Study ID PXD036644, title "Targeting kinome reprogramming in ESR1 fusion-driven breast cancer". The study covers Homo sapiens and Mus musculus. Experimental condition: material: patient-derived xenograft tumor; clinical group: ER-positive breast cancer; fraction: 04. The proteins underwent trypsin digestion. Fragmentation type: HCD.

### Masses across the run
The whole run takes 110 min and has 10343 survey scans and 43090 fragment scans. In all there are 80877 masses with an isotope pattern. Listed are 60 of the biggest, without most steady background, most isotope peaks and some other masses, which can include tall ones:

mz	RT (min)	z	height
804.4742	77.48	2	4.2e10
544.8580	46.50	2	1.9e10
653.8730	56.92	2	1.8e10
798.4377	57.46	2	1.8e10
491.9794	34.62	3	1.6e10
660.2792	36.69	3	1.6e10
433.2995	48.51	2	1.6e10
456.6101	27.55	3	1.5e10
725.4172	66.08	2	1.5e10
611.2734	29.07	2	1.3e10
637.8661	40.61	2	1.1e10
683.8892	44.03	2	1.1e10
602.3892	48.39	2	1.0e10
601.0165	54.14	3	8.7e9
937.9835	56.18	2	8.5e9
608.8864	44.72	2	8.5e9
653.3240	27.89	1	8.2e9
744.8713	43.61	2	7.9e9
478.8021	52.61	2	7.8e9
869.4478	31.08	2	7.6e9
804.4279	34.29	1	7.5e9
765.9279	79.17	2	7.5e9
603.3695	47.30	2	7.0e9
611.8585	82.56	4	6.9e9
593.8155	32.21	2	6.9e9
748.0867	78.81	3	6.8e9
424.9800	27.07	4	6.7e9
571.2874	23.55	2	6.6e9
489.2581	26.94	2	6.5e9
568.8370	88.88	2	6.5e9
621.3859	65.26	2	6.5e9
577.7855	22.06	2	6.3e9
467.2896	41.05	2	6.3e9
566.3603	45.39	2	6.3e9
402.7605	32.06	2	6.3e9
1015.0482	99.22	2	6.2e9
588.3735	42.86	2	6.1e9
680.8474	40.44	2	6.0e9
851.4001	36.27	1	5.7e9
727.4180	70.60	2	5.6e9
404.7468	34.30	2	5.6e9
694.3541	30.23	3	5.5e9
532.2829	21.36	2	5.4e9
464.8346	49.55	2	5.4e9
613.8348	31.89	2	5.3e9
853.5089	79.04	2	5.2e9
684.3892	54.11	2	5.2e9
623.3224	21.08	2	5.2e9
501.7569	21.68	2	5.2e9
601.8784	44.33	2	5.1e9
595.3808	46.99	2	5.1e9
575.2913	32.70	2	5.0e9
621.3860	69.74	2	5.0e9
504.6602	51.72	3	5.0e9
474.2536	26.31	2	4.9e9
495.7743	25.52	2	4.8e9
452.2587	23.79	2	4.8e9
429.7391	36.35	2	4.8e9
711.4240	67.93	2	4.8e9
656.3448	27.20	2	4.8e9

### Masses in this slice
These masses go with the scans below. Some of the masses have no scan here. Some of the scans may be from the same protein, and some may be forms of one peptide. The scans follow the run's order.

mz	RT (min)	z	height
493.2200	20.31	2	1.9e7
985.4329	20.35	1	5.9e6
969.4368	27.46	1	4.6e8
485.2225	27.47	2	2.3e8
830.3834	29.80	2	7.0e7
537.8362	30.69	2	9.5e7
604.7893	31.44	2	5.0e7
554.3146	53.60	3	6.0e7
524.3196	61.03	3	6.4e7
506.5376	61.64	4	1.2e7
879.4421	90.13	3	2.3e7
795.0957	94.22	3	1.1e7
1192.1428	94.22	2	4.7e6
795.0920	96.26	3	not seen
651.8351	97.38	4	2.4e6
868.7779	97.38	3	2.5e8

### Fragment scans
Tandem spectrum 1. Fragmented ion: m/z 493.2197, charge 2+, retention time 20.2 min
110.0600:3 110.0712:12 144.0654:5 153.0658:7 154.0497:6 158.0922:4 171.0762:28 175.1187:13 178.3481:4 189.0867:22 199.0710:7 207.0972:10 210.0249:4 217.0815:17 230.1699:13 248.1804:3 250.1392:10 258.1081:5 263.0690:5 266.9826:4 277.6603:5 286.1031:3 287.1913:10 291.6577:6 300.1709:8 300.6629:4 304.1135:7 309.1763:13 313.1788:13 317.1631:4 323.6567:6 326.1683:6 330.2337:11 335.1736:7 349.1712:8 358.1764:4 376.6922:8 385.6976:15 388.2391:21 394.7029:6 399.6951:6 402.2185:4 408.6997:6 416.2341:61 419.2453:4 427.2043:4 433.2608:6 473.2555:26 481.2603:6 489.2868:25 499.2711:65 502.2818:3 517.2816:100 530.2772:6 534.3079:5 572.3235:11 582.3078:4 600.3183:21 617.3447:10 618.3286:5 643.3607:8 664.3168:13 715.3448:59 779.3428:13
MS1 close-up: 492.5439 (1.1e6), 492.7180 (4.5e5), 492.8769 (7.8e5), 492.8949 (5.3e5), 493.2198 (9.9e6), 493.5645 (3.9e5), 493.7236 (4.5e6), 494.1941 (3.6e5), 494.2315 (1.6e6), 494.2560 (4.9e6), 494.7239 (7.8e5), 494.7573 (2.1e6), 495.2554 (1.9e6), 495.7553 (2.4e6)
Identified fragments: 207.0972 = y2 +TS | 287.1913 = b1 +[TMT6plex]-G | 416.2341 = b2 +E | 517.2816 = b3 +T | 664.3168 = b4 +M[Oxidation] | 779.3428 = b5 +D | 189.0867 = y2-H2O | 304.1135 = y3-H2O | 499.2711 = b3-H2O | 600.3183 = b4-CH4SO | 715.3448 = b5-CH4SO | 388.2391 = a2 | 489.2868 = a3 | 199.0710 = int DT-H2O | 217.0815 = int DT | 263.0690 = int M[Oxidation]D | 230.1699 = whole tag
Likeliest peptide: [TMT6plex]-GETM[Oxidation]DTS
Estimated confidence: 90%
Competing matches: nothing close

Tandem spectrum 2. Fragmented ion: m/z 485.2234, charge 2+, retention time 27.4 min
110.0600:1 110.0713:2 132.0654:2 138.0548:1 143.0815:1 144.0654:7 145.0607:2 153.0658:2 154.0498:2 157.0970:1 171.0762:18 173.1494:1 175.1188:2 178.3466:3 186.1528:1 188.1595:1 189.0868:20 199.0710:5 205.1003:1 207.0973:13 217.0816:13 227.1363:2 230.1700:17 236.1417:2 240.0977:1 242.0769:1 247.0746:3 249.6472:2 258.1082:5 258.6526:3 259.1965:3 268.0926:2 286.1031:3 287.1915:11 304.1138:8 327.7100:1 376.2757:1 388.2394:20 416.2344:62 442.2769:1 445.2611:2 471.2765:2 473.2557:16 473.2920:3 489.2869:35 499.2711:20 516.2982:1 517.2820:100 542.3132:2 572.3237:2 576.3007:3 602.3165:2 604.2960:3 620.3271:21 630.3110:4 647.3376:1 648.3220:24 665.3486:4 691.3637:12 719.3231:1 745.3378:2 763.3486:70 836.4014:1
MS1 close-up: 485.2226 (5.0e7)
Relative to scan 1, the neutral mass is about 15.99 Da lighter. Shared peaks include scan 1's b1, b2, b3 and y2. Moved by the same mass: scan 1's b4 to 648.3220, b5 to 763.3486.
Identified fragments: 207.0973 = y2 +TS | 287.1915 = b1 +[TMT6plex]-G | 416.2344 = b2 +E | 517.2820 = b3 +T | 648.3220 = b4 +M | 763.3486 = b5 +D | 189.0868 = y2-H2O | 304.1138 = y3-H2O | 499.2711 = b3-H2O | 630.3110 = b4-H2O | 745.3378 = b5-H2O | 259.1965 = a1 | 388.2394 = a2 | 489.2869 = a3 | 620.3271 = a4 | 199.0710 = int DT-H2O | 217.0816 = int DT | 247.0746 = int MD | 230.1700 = whole tag
Likeliest peptide: [TMT6plex]-GETMDTS
Estimated confidence: 90%
Competing matches: nothing close

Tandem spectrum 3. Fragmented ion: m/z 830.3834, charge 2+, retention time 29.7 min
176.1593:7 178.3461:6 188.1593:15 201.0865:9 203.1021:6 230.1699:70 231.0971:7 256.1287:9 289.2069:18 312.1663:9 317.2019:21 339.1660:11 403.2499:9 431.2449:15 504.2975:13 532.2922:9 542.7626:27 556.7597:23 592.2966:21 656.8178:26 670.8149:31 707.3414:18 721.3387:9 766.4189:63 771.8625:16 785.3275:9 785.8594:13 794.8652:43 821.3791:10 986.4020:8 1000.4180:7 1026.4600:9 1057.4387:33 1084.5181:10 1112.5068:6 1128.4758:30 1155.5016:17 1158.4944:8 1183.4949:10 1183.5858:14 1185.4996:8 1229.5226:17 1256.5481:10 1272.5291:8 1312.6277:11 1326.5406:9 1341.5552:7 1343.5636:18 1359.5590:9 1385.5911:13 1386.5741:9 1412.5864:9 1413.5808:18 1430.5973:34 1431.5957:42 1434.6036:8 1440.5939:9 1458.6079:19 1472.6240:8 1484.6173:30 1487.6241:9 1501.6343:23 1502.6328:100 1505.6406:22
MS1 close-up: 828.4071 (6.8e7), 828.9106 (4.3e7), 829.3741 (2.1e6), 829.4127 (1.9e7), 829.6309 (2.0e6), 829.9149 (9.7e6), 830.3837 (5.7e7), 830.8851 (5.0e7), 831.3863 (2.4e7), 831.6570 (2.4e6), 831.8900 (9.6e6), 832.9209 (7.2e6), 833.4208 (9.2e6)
Identified fragments: 785.3275 = y7 | 1000.4180 = y9 +SQ | 1057.4387 = y10 +G | 1128.4758 = y11 +A | 1229.5226 = y12 +T | 1343.5636 = y13 +N | 317.2019 = b1 +[TMT6plex]-S | 431.2449 = b2 +N | 532.2922 = b3 +T | 1326.5406 = y13-NH3 | 289.2069 = a1 | 403.2499 = a2 | 504.2975 = a3 | 821.3791 = precursor-H2O^2 | 230.1699 = whole tag
Likeliest peptide: [TMT6plex]-SNTAGSQSQVETEA, carrying a sodium ion in place of a proton (+21.982 Da) at an undetermined site
Estimated confidence: 40%
Competing matches: something unlisted, probability 60%

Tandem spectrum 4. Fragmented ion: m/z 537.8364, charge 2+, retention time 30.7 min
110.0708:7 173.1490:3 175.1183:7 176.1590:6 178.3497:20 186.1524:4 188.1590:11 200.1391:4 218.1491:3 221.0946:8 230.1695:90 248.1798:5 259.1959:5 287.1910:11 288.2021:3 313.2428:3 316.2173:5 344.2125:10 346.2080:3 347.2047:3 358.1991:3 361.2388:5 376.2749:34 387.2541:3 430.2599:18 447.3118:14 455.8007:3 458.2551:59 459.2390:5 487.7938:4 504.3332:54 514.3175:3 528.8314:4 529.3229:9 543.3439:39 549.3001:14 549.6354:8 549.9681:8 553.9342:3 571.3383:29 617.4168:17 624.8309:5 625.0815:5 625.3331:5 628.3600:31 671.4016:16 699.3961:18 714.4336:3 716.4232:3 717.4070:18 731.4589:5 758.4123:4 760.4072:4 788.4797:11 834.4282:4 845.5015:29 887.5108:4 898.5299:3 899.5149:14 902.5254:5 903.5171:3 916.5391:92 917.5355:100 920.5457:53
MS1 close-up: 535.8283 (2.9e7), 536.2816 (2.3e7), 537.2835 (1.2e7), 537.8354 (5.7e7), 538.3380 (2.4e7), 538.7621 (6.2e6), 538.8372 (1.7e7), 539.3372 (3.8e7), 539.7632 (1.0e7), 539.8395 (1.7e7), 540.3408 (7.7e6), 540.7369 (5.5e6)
Identified fragments: 376.2749 = y1 +K[TMT6plex] | 447.3118 = y2 +A | 504.3332 = y3 +G | 617.4168 = y4 +I | 731.4589 = y5 +N | 788.4797 = y6 +G | 287.1910 = b1 +[TMT6plex]-G | 344.2125 = b2 +G | 458.2551 = b3 +N | 571.3383 = b4 +I | 628.3600 = b5 +G | 699.3961 = b6 +A | 714.4336 = y5-NH3 | 259.1959 = a1 | 316.2173 = a2 | 430.2599 = a3 | 543.3439 = a4 | 671.4016 = a6 | 528.8314 = precursor-H2O^2 | 529.3229 = precursor-NH3^2 | 230.1695 = whole tag
Likeliest peptide: [TMT6plex]-GGNIGAK[TMT6plex]
Estimated confidence: 99%
Competing matches: nothing close

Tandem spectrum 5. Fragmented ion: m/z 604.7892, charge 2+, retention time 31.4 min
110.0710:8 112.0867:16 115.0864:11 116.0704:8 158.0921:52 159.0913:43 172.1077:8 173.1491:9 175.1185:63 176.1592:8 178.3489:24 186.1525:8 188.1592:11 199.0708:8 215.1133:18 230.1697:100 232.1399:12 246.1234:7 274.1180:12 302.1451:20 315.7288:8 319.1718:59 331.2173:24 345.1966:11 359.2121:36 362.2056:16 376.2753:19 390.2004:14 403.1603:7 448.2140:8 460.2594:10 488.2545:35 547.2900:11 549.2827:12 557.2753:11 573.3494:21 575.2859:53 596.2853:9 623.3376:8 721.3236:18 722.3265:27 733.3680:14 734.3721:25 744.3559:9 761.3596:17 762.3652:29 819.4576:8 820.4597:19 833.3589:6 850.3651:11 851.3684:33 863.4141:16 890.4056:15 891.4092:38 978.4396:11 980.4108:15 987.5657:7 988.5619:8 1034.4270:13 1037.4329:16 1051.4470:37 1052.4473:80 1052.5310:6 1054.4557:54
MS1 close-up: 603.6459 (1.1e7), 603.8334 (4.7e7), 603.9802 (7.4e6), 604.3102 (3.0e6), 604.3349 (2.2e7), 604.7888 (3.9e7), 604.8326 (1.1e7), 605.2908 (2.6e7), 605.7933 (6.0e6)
Identified fragments: 175.1185 = y1 +R | 232.1399 = y2 +G | 319.1718 = y3 +S | 448.2140 = y4 +E | 721.3236 = y6 +SW | 850.3651 = y7 +E | 359.2121 = b1 +[TMT6plex]-E | 488.2545 = b2 +E | 575.2859 = b3 +S | 761.3596 = b4 +W | 890.4056 = b5 +E | 158.0921 = y1-NH3 | 215.1133 = y2-NH3 | 302.1451 = y3-NH3 | 557.2753 = b3-H2O | 331.2173 = a1 | 460.2594 = a2 | 547.2900 = a3 | 733.3680 = a4 | 403.1603 = int ESW | 112.0867 = imm R-NH3 | 159.0913 = imm W | 230.1697 = whole tag
Likeliest peptide: [TMT6plex]-EESWESGR
Estimated confidence: 99%
Competing matches: nothing close

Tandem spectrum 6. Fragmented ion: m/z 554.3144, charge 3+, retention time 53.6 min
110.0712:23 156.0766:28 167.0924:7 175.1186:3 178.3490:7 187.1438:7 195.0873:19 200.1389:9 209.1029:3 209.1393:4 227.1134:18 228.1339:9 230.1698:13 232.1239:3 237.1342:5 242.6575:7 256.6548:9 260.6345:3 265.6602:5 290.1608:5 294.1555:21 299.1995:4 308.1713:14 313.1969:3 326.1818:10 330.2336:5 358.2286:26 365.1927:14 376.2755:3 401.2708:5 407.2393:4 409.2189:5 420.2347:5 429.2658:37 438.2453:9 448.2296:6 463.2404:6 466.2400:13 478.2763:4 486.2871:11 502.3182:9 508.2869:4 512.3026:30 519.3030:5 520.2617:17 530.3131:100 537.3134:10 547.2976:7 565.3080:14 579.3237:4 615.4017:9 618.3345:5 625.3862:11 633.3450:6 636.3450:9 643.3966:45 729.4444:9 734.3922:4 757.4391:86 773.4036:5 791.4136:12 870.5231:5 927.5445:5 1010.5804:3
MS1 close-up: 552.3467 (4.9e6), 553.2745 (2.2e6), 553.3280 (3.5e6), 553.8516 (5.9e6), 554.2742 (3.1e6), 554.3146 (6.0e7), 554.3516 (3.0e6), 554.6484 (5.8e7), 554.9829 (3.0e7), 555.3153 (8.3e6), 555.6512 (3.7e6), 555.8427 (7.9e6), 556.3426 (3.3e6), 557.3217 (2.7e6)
Identified fragments: 156.0766 = y1 +H | 227.1134 = y2 +A | 326.1818 = y3 +V | 463.2404 = y4 +H | 232.1239 = y4^2 | 520.2617 = y5 +G | 260.6345 = y5^2 | 633.3450 = y6 +I | 734.3922 = y7 +T | 791.4136 = y8 +G | 358.2286 = b1 +[TMT6plex]-Q | 429.2658 = b2 +A | 530.3131 = b3 +T | 643.3966 = b4 +I | 757.4391 = b5 +N | 870.5231 = b6 +I | 927.5445 = b7 +G | 209.1029 = y2-H2O | 308.1713 = y3-H2O | 773.4036 = y8-H2O | 512.3026 = b3-H2O | 625.3862 = b4-H2O | 1010.5804 = b8-H2O | 330.2336 = a1 | 401.2708 = a2 | 502.3182 = a3 | 615.4017 = a4 | 729.4444 = a5 | 167.0924 = int GH-CO | 195.0873 = int GH | 200.1389 = int IN-CO | 209.1393 = int HV-CO | 228.1339 = int IN | 237.1342 = int HV | 294.1555 = int GHV | 365.1927 = int GHVA | 407.2393 = int IGHV | 409.2189 = int TIGH | 110.0712 = imm H | 230.1698 = whole tag
Likeliest peptide: [TMT6plex]-QATINIGTIGHVAH
Estimated confidence: 99%
Competing matches: nothing close

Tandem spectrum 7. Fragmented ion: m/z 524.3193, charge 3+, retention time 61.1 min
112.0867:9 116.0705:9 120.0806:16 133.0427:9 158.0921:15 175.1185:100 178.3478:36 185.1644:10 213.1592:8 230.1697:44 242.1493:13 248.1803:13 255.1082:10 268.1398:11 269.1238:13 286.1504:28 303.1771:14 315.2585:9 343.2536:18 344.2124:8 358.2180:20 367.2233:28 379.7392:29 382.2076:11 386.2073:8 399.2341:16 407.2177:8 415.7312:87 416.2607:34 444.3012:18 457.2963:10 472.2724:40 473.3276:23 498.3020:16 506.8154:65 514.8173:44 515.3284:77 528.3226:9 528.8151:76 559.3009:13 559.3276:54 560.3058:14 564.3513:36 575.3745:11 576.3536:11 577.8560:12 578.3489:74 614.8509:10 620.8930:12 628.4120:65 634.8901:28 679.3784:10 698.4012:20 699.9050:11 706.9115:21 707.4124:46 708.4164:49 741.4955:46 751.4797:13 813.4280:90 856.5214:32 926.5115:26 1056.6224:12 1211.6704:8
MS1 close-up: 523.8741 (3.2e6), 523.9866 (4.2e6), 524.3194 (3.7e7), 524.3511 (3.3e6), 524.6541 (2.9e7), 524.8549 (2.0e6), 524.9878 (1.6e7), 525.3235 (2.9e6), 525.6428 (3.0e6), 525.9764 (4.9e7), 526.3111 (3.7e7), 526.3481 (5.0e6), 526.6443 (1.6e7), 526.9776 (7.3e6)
Identified fragments: 175.1185 = y1 +R | 303.1771 = y2 +Q | 416.2607 = y3 +L | 515.3284 = y4 +V | 628.4120 = y5 +I | 741.4955 = y6 +I | 856.5214 = y7 +D | 506.8154 = y8^2 +R | 614.8509 = y10^2 +TD | 343.2536 = b1 +[TMT6plex]-L | 444.3012 = b2 +T | 559.3276 = b3 +D | 358.2180 = b4^2 +R | 415.7312 = b5^2 +D | 472.2724 = b6^2 +I | 1056.6224 = b7 +I | 528.8151 = b7^2 | 578.3489 = b8^2 +V | 634.8901 = b9^2 +L | 158.0921 = y1-NH3 | 286.1504 = y2-NH3 | 399.2341 = y3-NH3 | 498.3020 = y4-NH3 | 1211.6704 = y10-NH3 | 698.4012 = b4-NH3 | 813.4280 = b5-NH3 | 407.2177 = b5-NH3^2 | 926.5115 = b6-NH3 | 315.2585 = a1 | 185.1644 = int IV-CO | 213.1592 = int IV | 242.1493 = int LQ | 112.0867 = imm R-NH3 | 230.1697 = whole tag
Likeliest peptide: [TMT6plex]-LTDRDIIVLQR
Estimated confidence: 99%
Competing matches: nothing close

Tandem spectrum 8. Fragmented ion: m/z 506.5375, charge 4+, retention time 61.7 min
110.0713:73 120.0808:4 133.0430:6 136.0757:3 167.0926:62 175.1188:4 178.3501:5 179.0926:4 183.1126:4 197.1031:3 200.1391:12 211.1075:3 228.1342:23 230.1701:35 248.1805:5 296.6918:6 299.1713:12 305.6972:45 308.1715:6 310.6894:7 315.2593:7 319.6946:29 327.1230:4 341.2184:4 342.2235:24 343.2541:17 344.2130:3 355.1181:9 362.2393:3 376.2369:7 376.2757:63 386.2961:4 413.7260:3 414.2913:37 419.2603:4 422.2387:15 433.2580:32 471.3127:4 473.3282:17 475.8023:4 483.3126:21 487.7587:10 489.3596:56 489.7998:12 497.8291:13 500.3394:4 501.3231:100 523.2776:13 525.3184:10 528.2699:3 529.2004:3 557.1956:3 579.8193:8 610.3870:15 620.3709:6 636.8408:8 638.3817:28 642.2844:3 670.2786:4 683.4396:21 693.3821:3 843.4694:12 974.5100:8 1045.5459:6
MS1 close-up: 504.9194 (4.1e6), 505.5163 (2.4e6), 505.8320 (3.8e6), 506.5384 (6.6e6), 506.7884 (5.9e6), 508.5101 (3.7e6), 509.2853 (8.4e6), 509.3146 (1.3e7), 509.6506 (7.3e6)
Identified fragments: 376.2757 = y1 +K[TMT6plex] | 489.3596 = y2 +L | 683.4396 = y3 +H[Carbamidomethyl] | 342.2235 = y3^2 | 843.4694 = y4 +C[Carbamidomethyl] | 422.2387 = y4^2 | 974.5100 = y5 +M | 487.7587 = y5^2 | 1045.5459 = y6 +A | 523.2776 = y6^2 | 579.8193 = y7^2 +L | 636.8408 = y8^2 +N | 693.3821 = y9^2 +L | 343.2541 = b1 +[TMT6plex]-L | 414.2913 = b2 +A | 501.3231 = b3 +S | 638.3817 = b4 +H | 319.6946 = b4^2 | 376.2369 = b5^2 +L | 433.2580 = b6^2 +N | 489.7998 = b7^2 +L | 525.3184 = b8^2 +A | 413.7260 = y4-NH3^2 | 483.3126 = b3-H2O | 620.3709 = b4-H2O | 310.6894 = b4-H2O^2 | 315.2593 = a1 | 386.2961 = a2 | 473.3282 = a3 | 610.3870 = a4 | 200.1391 = int LN-CO | 228.1342 = int LN | 299.1713 = int NLA | 308.1715 = int H[Carbamidomethyl]L | 327.1230 = int C[Carbamidomethyl]H[Carbamidomethyl]-CO | 341.2184 = int LNL | 355.1181 = int C[Carbamidomethyl]H[Carbamidomethyl] | 557.1956 = int AMC[Carbamidomethyl]H[Carbamidomethyl] | 110.0713 = imm H | 133.0430 = imm C(cam) | 230.1701 = whole tag
Likeliest peptide: [TMT6plex]-LASHLNLAMC[Carbamidomethyl]H[Carbamidomethyl]LK[TMT6plex]
Estimated confidence: 90%
Competing matches: nothing close

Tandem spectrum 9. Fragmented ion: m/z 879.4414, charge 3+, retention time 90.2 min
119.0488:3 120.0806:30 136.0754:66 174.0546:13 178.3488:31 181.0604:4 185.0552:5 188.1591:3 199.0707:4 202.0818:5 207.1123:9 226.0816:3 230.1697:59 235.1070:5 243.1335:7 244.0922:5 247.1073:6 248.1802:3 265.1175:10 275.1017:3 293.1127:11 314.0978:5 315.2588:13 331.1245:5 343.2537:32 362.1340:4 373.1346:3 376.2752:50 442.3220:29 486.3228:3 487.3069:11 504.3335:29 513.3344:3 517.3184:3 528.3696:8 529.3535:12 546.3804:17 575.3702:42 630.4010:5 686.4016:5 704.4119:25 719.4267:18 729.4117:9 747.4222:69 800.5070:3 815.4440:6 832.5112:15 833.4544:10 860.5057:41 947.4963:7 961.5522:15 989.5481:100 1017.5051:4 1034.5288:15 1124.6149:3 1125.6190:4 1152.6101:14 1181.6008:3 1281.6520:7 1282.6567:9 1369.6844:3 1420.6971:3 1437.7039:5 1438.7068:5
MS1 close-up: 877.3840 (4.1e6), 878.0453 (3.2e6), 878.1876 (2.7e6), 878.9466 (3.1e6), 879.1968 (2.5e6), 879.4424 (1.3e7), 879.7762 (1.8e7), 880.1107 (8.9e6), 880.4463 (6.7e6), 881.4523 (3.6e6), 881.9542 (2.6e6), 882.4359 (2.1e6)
Identified fragments: 376.2752 = y1 +K[TMT6plex] | 504.3335 = y2 +Q | 575.3702 = y3 +A | 704.4119 = y4 +E | 833.4544 = y5 +E | 947.4963 = y6 +N | 1034.5288 = y7 +S | 1181.6008 = y8 +F | 343.2537 = b1 +[TMT6plex]-I | 442.3220 = b2 +V | 529.3535 = b3 +S | 747.4222 = b4 +W[Dioxidation] | 860.5057 = b5 +L | 989.5481 = b6 +E | 1152.6101 = b7 +Y | 1281.6520 = b8 +E | 486.3228 = y2-H2O | 487.3069 = y2-NH3 | 686.4016 = y4-H2O | 815.4440 = y5-H2O | 1017.5051 = y7-NH3 | 729.4117 = b4-H2O | 1437.7039 = b10-H2O | 315.2588 = a1 | 719.4267 = a4 | 832.5112 = a5 | 961.5522 = a6 | 1124.6149 = a7 | 202.0818 = int SN | 207.1123 = int SF-CO | 226.0816 = int NE-H2O | 235.1070 = int SF | 243.1335 = int LE | 244.0922 = int NE | 265.1175 = int EY-CO | 275.1017 = int EY-H2O | 293.1127 = int EY | 331.1245 = int SNE | 373.1346 = int NEE | 120.0806 = imm F | 136.0754 = imm Y | 230.1697 = whole tag | 1125.6190 = a7 isotope | 1282.6567 = b8 isotope | 1438.7068 = b10-H2O isotope
Likeliest peptide: [TMT6plex]-IVSW[Dioxidation]LEYESSFSNEEAQK[TMT6plex]
Estimated confidence: 90%
Competing matches: nothing close

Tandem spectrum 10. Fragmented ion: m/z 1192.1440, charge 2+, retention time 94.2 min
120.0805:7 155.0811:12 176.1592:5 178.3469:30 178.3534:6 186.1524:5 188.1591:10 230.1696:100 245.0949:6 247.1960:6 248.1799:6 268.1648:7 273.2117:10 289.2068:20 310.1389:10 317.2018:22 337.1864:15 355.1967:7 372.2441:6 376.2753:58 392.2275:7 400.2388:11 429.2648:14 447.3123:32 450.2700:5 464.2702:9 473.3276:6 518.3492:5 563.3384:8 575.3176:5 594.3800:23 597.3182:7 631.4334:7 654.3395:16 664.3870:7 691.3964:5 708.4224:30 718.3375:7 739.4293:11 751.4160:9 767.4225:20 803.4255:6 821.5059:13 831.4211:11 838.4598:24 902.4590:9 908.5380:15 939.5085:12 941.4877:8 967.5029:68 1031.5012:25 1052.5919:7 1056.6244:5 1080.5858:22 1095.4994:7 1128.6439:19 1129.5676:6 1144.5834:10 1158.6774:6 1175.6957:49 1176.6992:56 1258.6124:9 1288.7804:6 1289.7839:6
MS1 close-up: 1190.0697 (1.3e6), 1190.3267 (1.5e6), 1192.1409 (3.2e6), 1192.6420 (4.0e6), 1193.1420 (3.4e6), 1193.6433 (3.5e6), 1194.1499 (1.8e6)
Identified fragments: 376.2753 = y1 +K[TMT6plex] | 447.3123 = y2 +A | 594.3800 = y3 +F | 708.4224 = y4 +N | 821.5059 = y5 +I | 908.5380 = y6 +S | 1175.6957 = y9 +PGL | 1288.7804 = y10 +I | 317.2018 = b1 +[TMT6plex]-S | 1095.4994 = b9 | 691.3964 = y4-NH3 | 1158.6774 = y9-NH3 | 400.2388 = b2-CH4SO | 718.3375 = b6-CH4SO | 831.4211 = b7-CH4SO | 902.4590 = b8-CH4SO | 1031.5012 = b9-CH4SO | 1144.5834 = b10-CH4SO | 289.2068 = a1 | 268.1648 = int IPG | 355.1967 = int PGLS | 120.0805 = imm F | 230.1696 = whole tag | 1176.6992 = y9 isotope | 1289.7839 = y10 isotope
Likeliest peptide: [TMT6plex]-SM[Oxidation]M[Oxidation]GGGLAEIPGLSINFAK[TMT6plex]
Estimated confidence: 99%
Competing matches: nothing close

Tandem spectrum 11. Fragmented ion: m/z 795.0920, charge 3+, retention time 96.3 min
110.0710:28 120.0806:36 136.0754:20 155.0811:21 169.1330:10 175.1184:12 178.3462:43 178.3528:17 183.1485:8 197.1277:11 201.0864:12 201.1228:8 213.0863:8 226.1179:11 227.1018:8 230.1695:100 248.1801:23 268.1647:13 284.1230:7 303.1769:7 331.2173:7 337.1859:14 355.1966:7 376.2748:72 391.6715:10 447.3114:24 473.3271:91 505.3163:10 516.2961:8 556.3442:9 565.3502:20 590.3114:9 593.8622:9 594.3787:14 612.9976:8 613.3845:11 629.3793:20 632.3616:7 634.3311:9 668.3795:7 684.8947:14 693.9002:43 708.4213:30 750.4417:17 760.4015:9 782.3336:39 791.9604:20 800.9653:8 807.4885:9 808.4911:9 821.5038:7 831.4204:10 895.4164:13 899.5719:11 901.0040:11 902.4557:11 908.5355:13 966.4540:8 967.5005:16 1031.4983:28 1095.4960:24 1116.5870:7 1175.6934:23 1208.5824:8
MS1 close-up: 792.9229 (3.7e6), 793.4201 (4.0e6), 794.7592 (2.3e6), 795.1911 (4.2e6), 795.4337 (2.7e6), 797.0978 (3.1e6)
The same neutral mass as scan 10, at another charge, but 2 min later. Shared peaks include scan 10's b9, y1, y2, y3, y4, y5, y6 and y9.
Identified fragments: 376.2748 = y1 +K[TMT6plex] | 447.3114 = y2 +A | 594.3787 = y3 +F | 708.4213 = y4 +N | 821.5038 = y5 +I | 908.5355 = y6 +S | 1175.6934 = y9 +PGL | 782.3336 = b6 | 895.4164 = b7 +L | 966.4540 = b8 +A | 1095.4960 = b9 +E | 1208.5824 = b10 +I | 831.4204 = b7-CH4SO | 902.4557 = b8-CH4SO | 1031.4983 = b9-CH4SO | 268.1647 = int IPG | 355.1966 = int PGLS | 120.0806 = imm F | 230.1695 = whole tag
Likeliest peptide: [TMT6plex]-SM[Oxidation]M[Oxidation]GGGLAEIPGLSINFAK[TMT6plex]
Estimated confidence: 99%
Competing matches: nothing close

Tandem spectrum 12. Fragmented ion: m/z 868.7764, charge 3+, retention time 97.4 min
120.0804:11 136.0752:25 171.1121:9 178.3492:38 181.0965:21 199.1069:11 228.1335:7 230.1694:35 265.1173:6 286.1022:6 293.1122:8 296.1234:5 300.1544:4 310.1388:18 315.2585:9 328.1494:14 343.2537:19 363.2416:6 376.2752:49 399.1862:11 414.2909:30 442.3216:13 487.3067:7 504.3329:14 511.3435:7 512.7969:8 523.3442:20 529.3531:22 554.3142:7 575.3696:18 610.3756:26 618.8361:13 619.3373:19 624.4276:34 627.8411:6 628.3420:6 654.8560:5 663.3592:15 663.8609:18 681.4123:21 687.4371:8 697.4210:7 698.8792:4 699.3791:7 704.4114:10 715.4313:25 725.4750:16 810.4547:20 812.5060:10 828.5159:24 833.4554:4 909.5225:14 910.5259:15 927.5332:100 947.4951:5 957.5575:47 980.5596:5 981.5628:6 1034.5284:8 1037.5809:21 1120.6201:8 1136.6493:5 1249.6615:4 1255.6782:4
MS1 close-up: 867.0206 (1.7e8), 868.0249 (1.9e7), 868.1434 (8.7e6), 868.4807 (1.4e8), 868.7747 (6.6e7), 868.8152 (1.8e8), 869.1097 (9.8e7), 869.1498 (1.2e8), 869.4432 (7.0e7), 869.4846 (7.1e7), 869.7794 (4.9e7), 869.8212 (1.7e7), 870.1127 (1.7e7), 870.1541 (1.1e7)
Compared with scan 9, the neutral mass is about 31.99 Da lighter. The peaks in common include scan 9's b3, y1, y2, y3, y4, y5, y6 and y7. Shifted by that mass: that scan's b4 to 715.4313, b5 to 828.5159, b6 to 957.5575, b7 to 1120.6201, b8 to 1249.6615.
Identified fragments: 376.2752 = y1 +K[TMT6plex] | 504.3329 = y2 +Q | 575.3696 = y3 +A | 704.4114 = y4 +E | 833.4554 = y5 +E | 947.4951 = y6 +N | 1034.5284 = y7 +S | 343.2537 = b1 +[TMT6plex]-I | 442.3216 = b2 +V | 529.3531 = b3 +S | 715.4313 = b4 +W | 828.5159 = b5 +L | 957.5575 = b6 +E | 1120.6201 = b7 +Y | 1249.6615 = b8 +E | 487.3067 = y2-NH3 | 511.3435 = b3-H2O | 697.4210 = b4-H2O | 315.2585 = a1 | 687.4371 = a4 | 120.0804 = imm F | 136.0752 = imm Y | 230.1694 = whole tag
Likeliest peptide: [TMT6plex]-IVSWLEYESSFSNEEAQK[TMT6plex]
Estimated confidence: 99%
Competing matches: nothing close

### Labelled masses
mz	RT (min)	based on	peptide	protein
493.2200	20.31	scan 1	[TMT6plex]-GETM[Oxidation]DTS	RUVBL2
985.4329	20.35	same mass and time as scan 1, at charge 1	[TMT6plex]-GETM[Oxidation]DTS	RUVBL2
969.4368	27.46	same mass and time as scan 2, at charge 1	[TMT6plex]-GETMDTS	RUVBL2
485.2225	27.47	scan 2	[TMT6plex]-GETMDTS	RUVBL2
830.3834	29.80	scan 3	[TMT6plex]-SNTAGSQSQVETEA plus a sodium ion in place of a proton (+21.982 Da), site not determined (only a guess)	FKBP4, if the peptide is right
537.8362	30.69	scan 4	[TMT6plex]-GGNIGAK[TMT6plex]	HSD17B4
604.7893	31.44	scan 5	[TMT6plex]-EESWESGR	LUC7L
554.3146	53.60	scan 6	[TMT6plex]-QATINIGTIGHVAH	EIF2S3 (or a close relative)
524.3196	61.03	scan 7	[TMT6plex]-LTDRDIIVLQR	NOSIP
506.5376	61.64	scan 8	[TMT6plex]-LASHLNLAMC[Carbamidomethyl]H[Carbamidomethyl]LK[TMT6plex]	FKBP4
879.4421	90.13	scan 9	[TMT6plex]-IVSW[Dioxidation]LEYESSFSNEEAQK[TMT6plex]	FKBP4
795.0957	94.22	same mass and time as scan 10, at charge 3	[TMT6plex]-SM[Oxidation]M[Oxidation]GGGLAEIPGLSINFAK[TMT6plex]	HSD17B4
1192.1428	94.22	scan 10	[TMT6plex]-SM[Oxidation]M[Oxidation]GGGLAEIPGLSINFAK[TMT6plex]	HSD17B4
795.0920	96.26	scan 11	[TMT6plex]-SM[Oxidation]M[Oxidation]GGGLAEIPGLSINFAK[TMT6plex]	HSD17B4
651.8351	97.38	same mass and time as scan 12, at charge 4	[TMT6plex]-IVSWLEYESSFSNEEAQK[TMT6plex]	FKBP4
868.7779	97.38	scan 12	[TMT6plex]-IVSWLEYESSFSNEEAQK[TMT6plex]	FKBP4

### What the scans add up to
- Scans 4, 10 and 11: 2 peptides of Peroxisomal multifunctional enzyme type 2 (HSD17B4, P51659, Homo sapiens). These scans cover residues 385-403 and 657-663 of its 736 residues.
- Scans 8, 9 and 12: 2 peptides of Peptidyl-prolyl cis-trans isomerase FKBP4 (FKBP4, Q02790, Homo sapiens). These scans cover residues 296-313 and 319-331 of its 459 residues. Scan 3 may belong here too.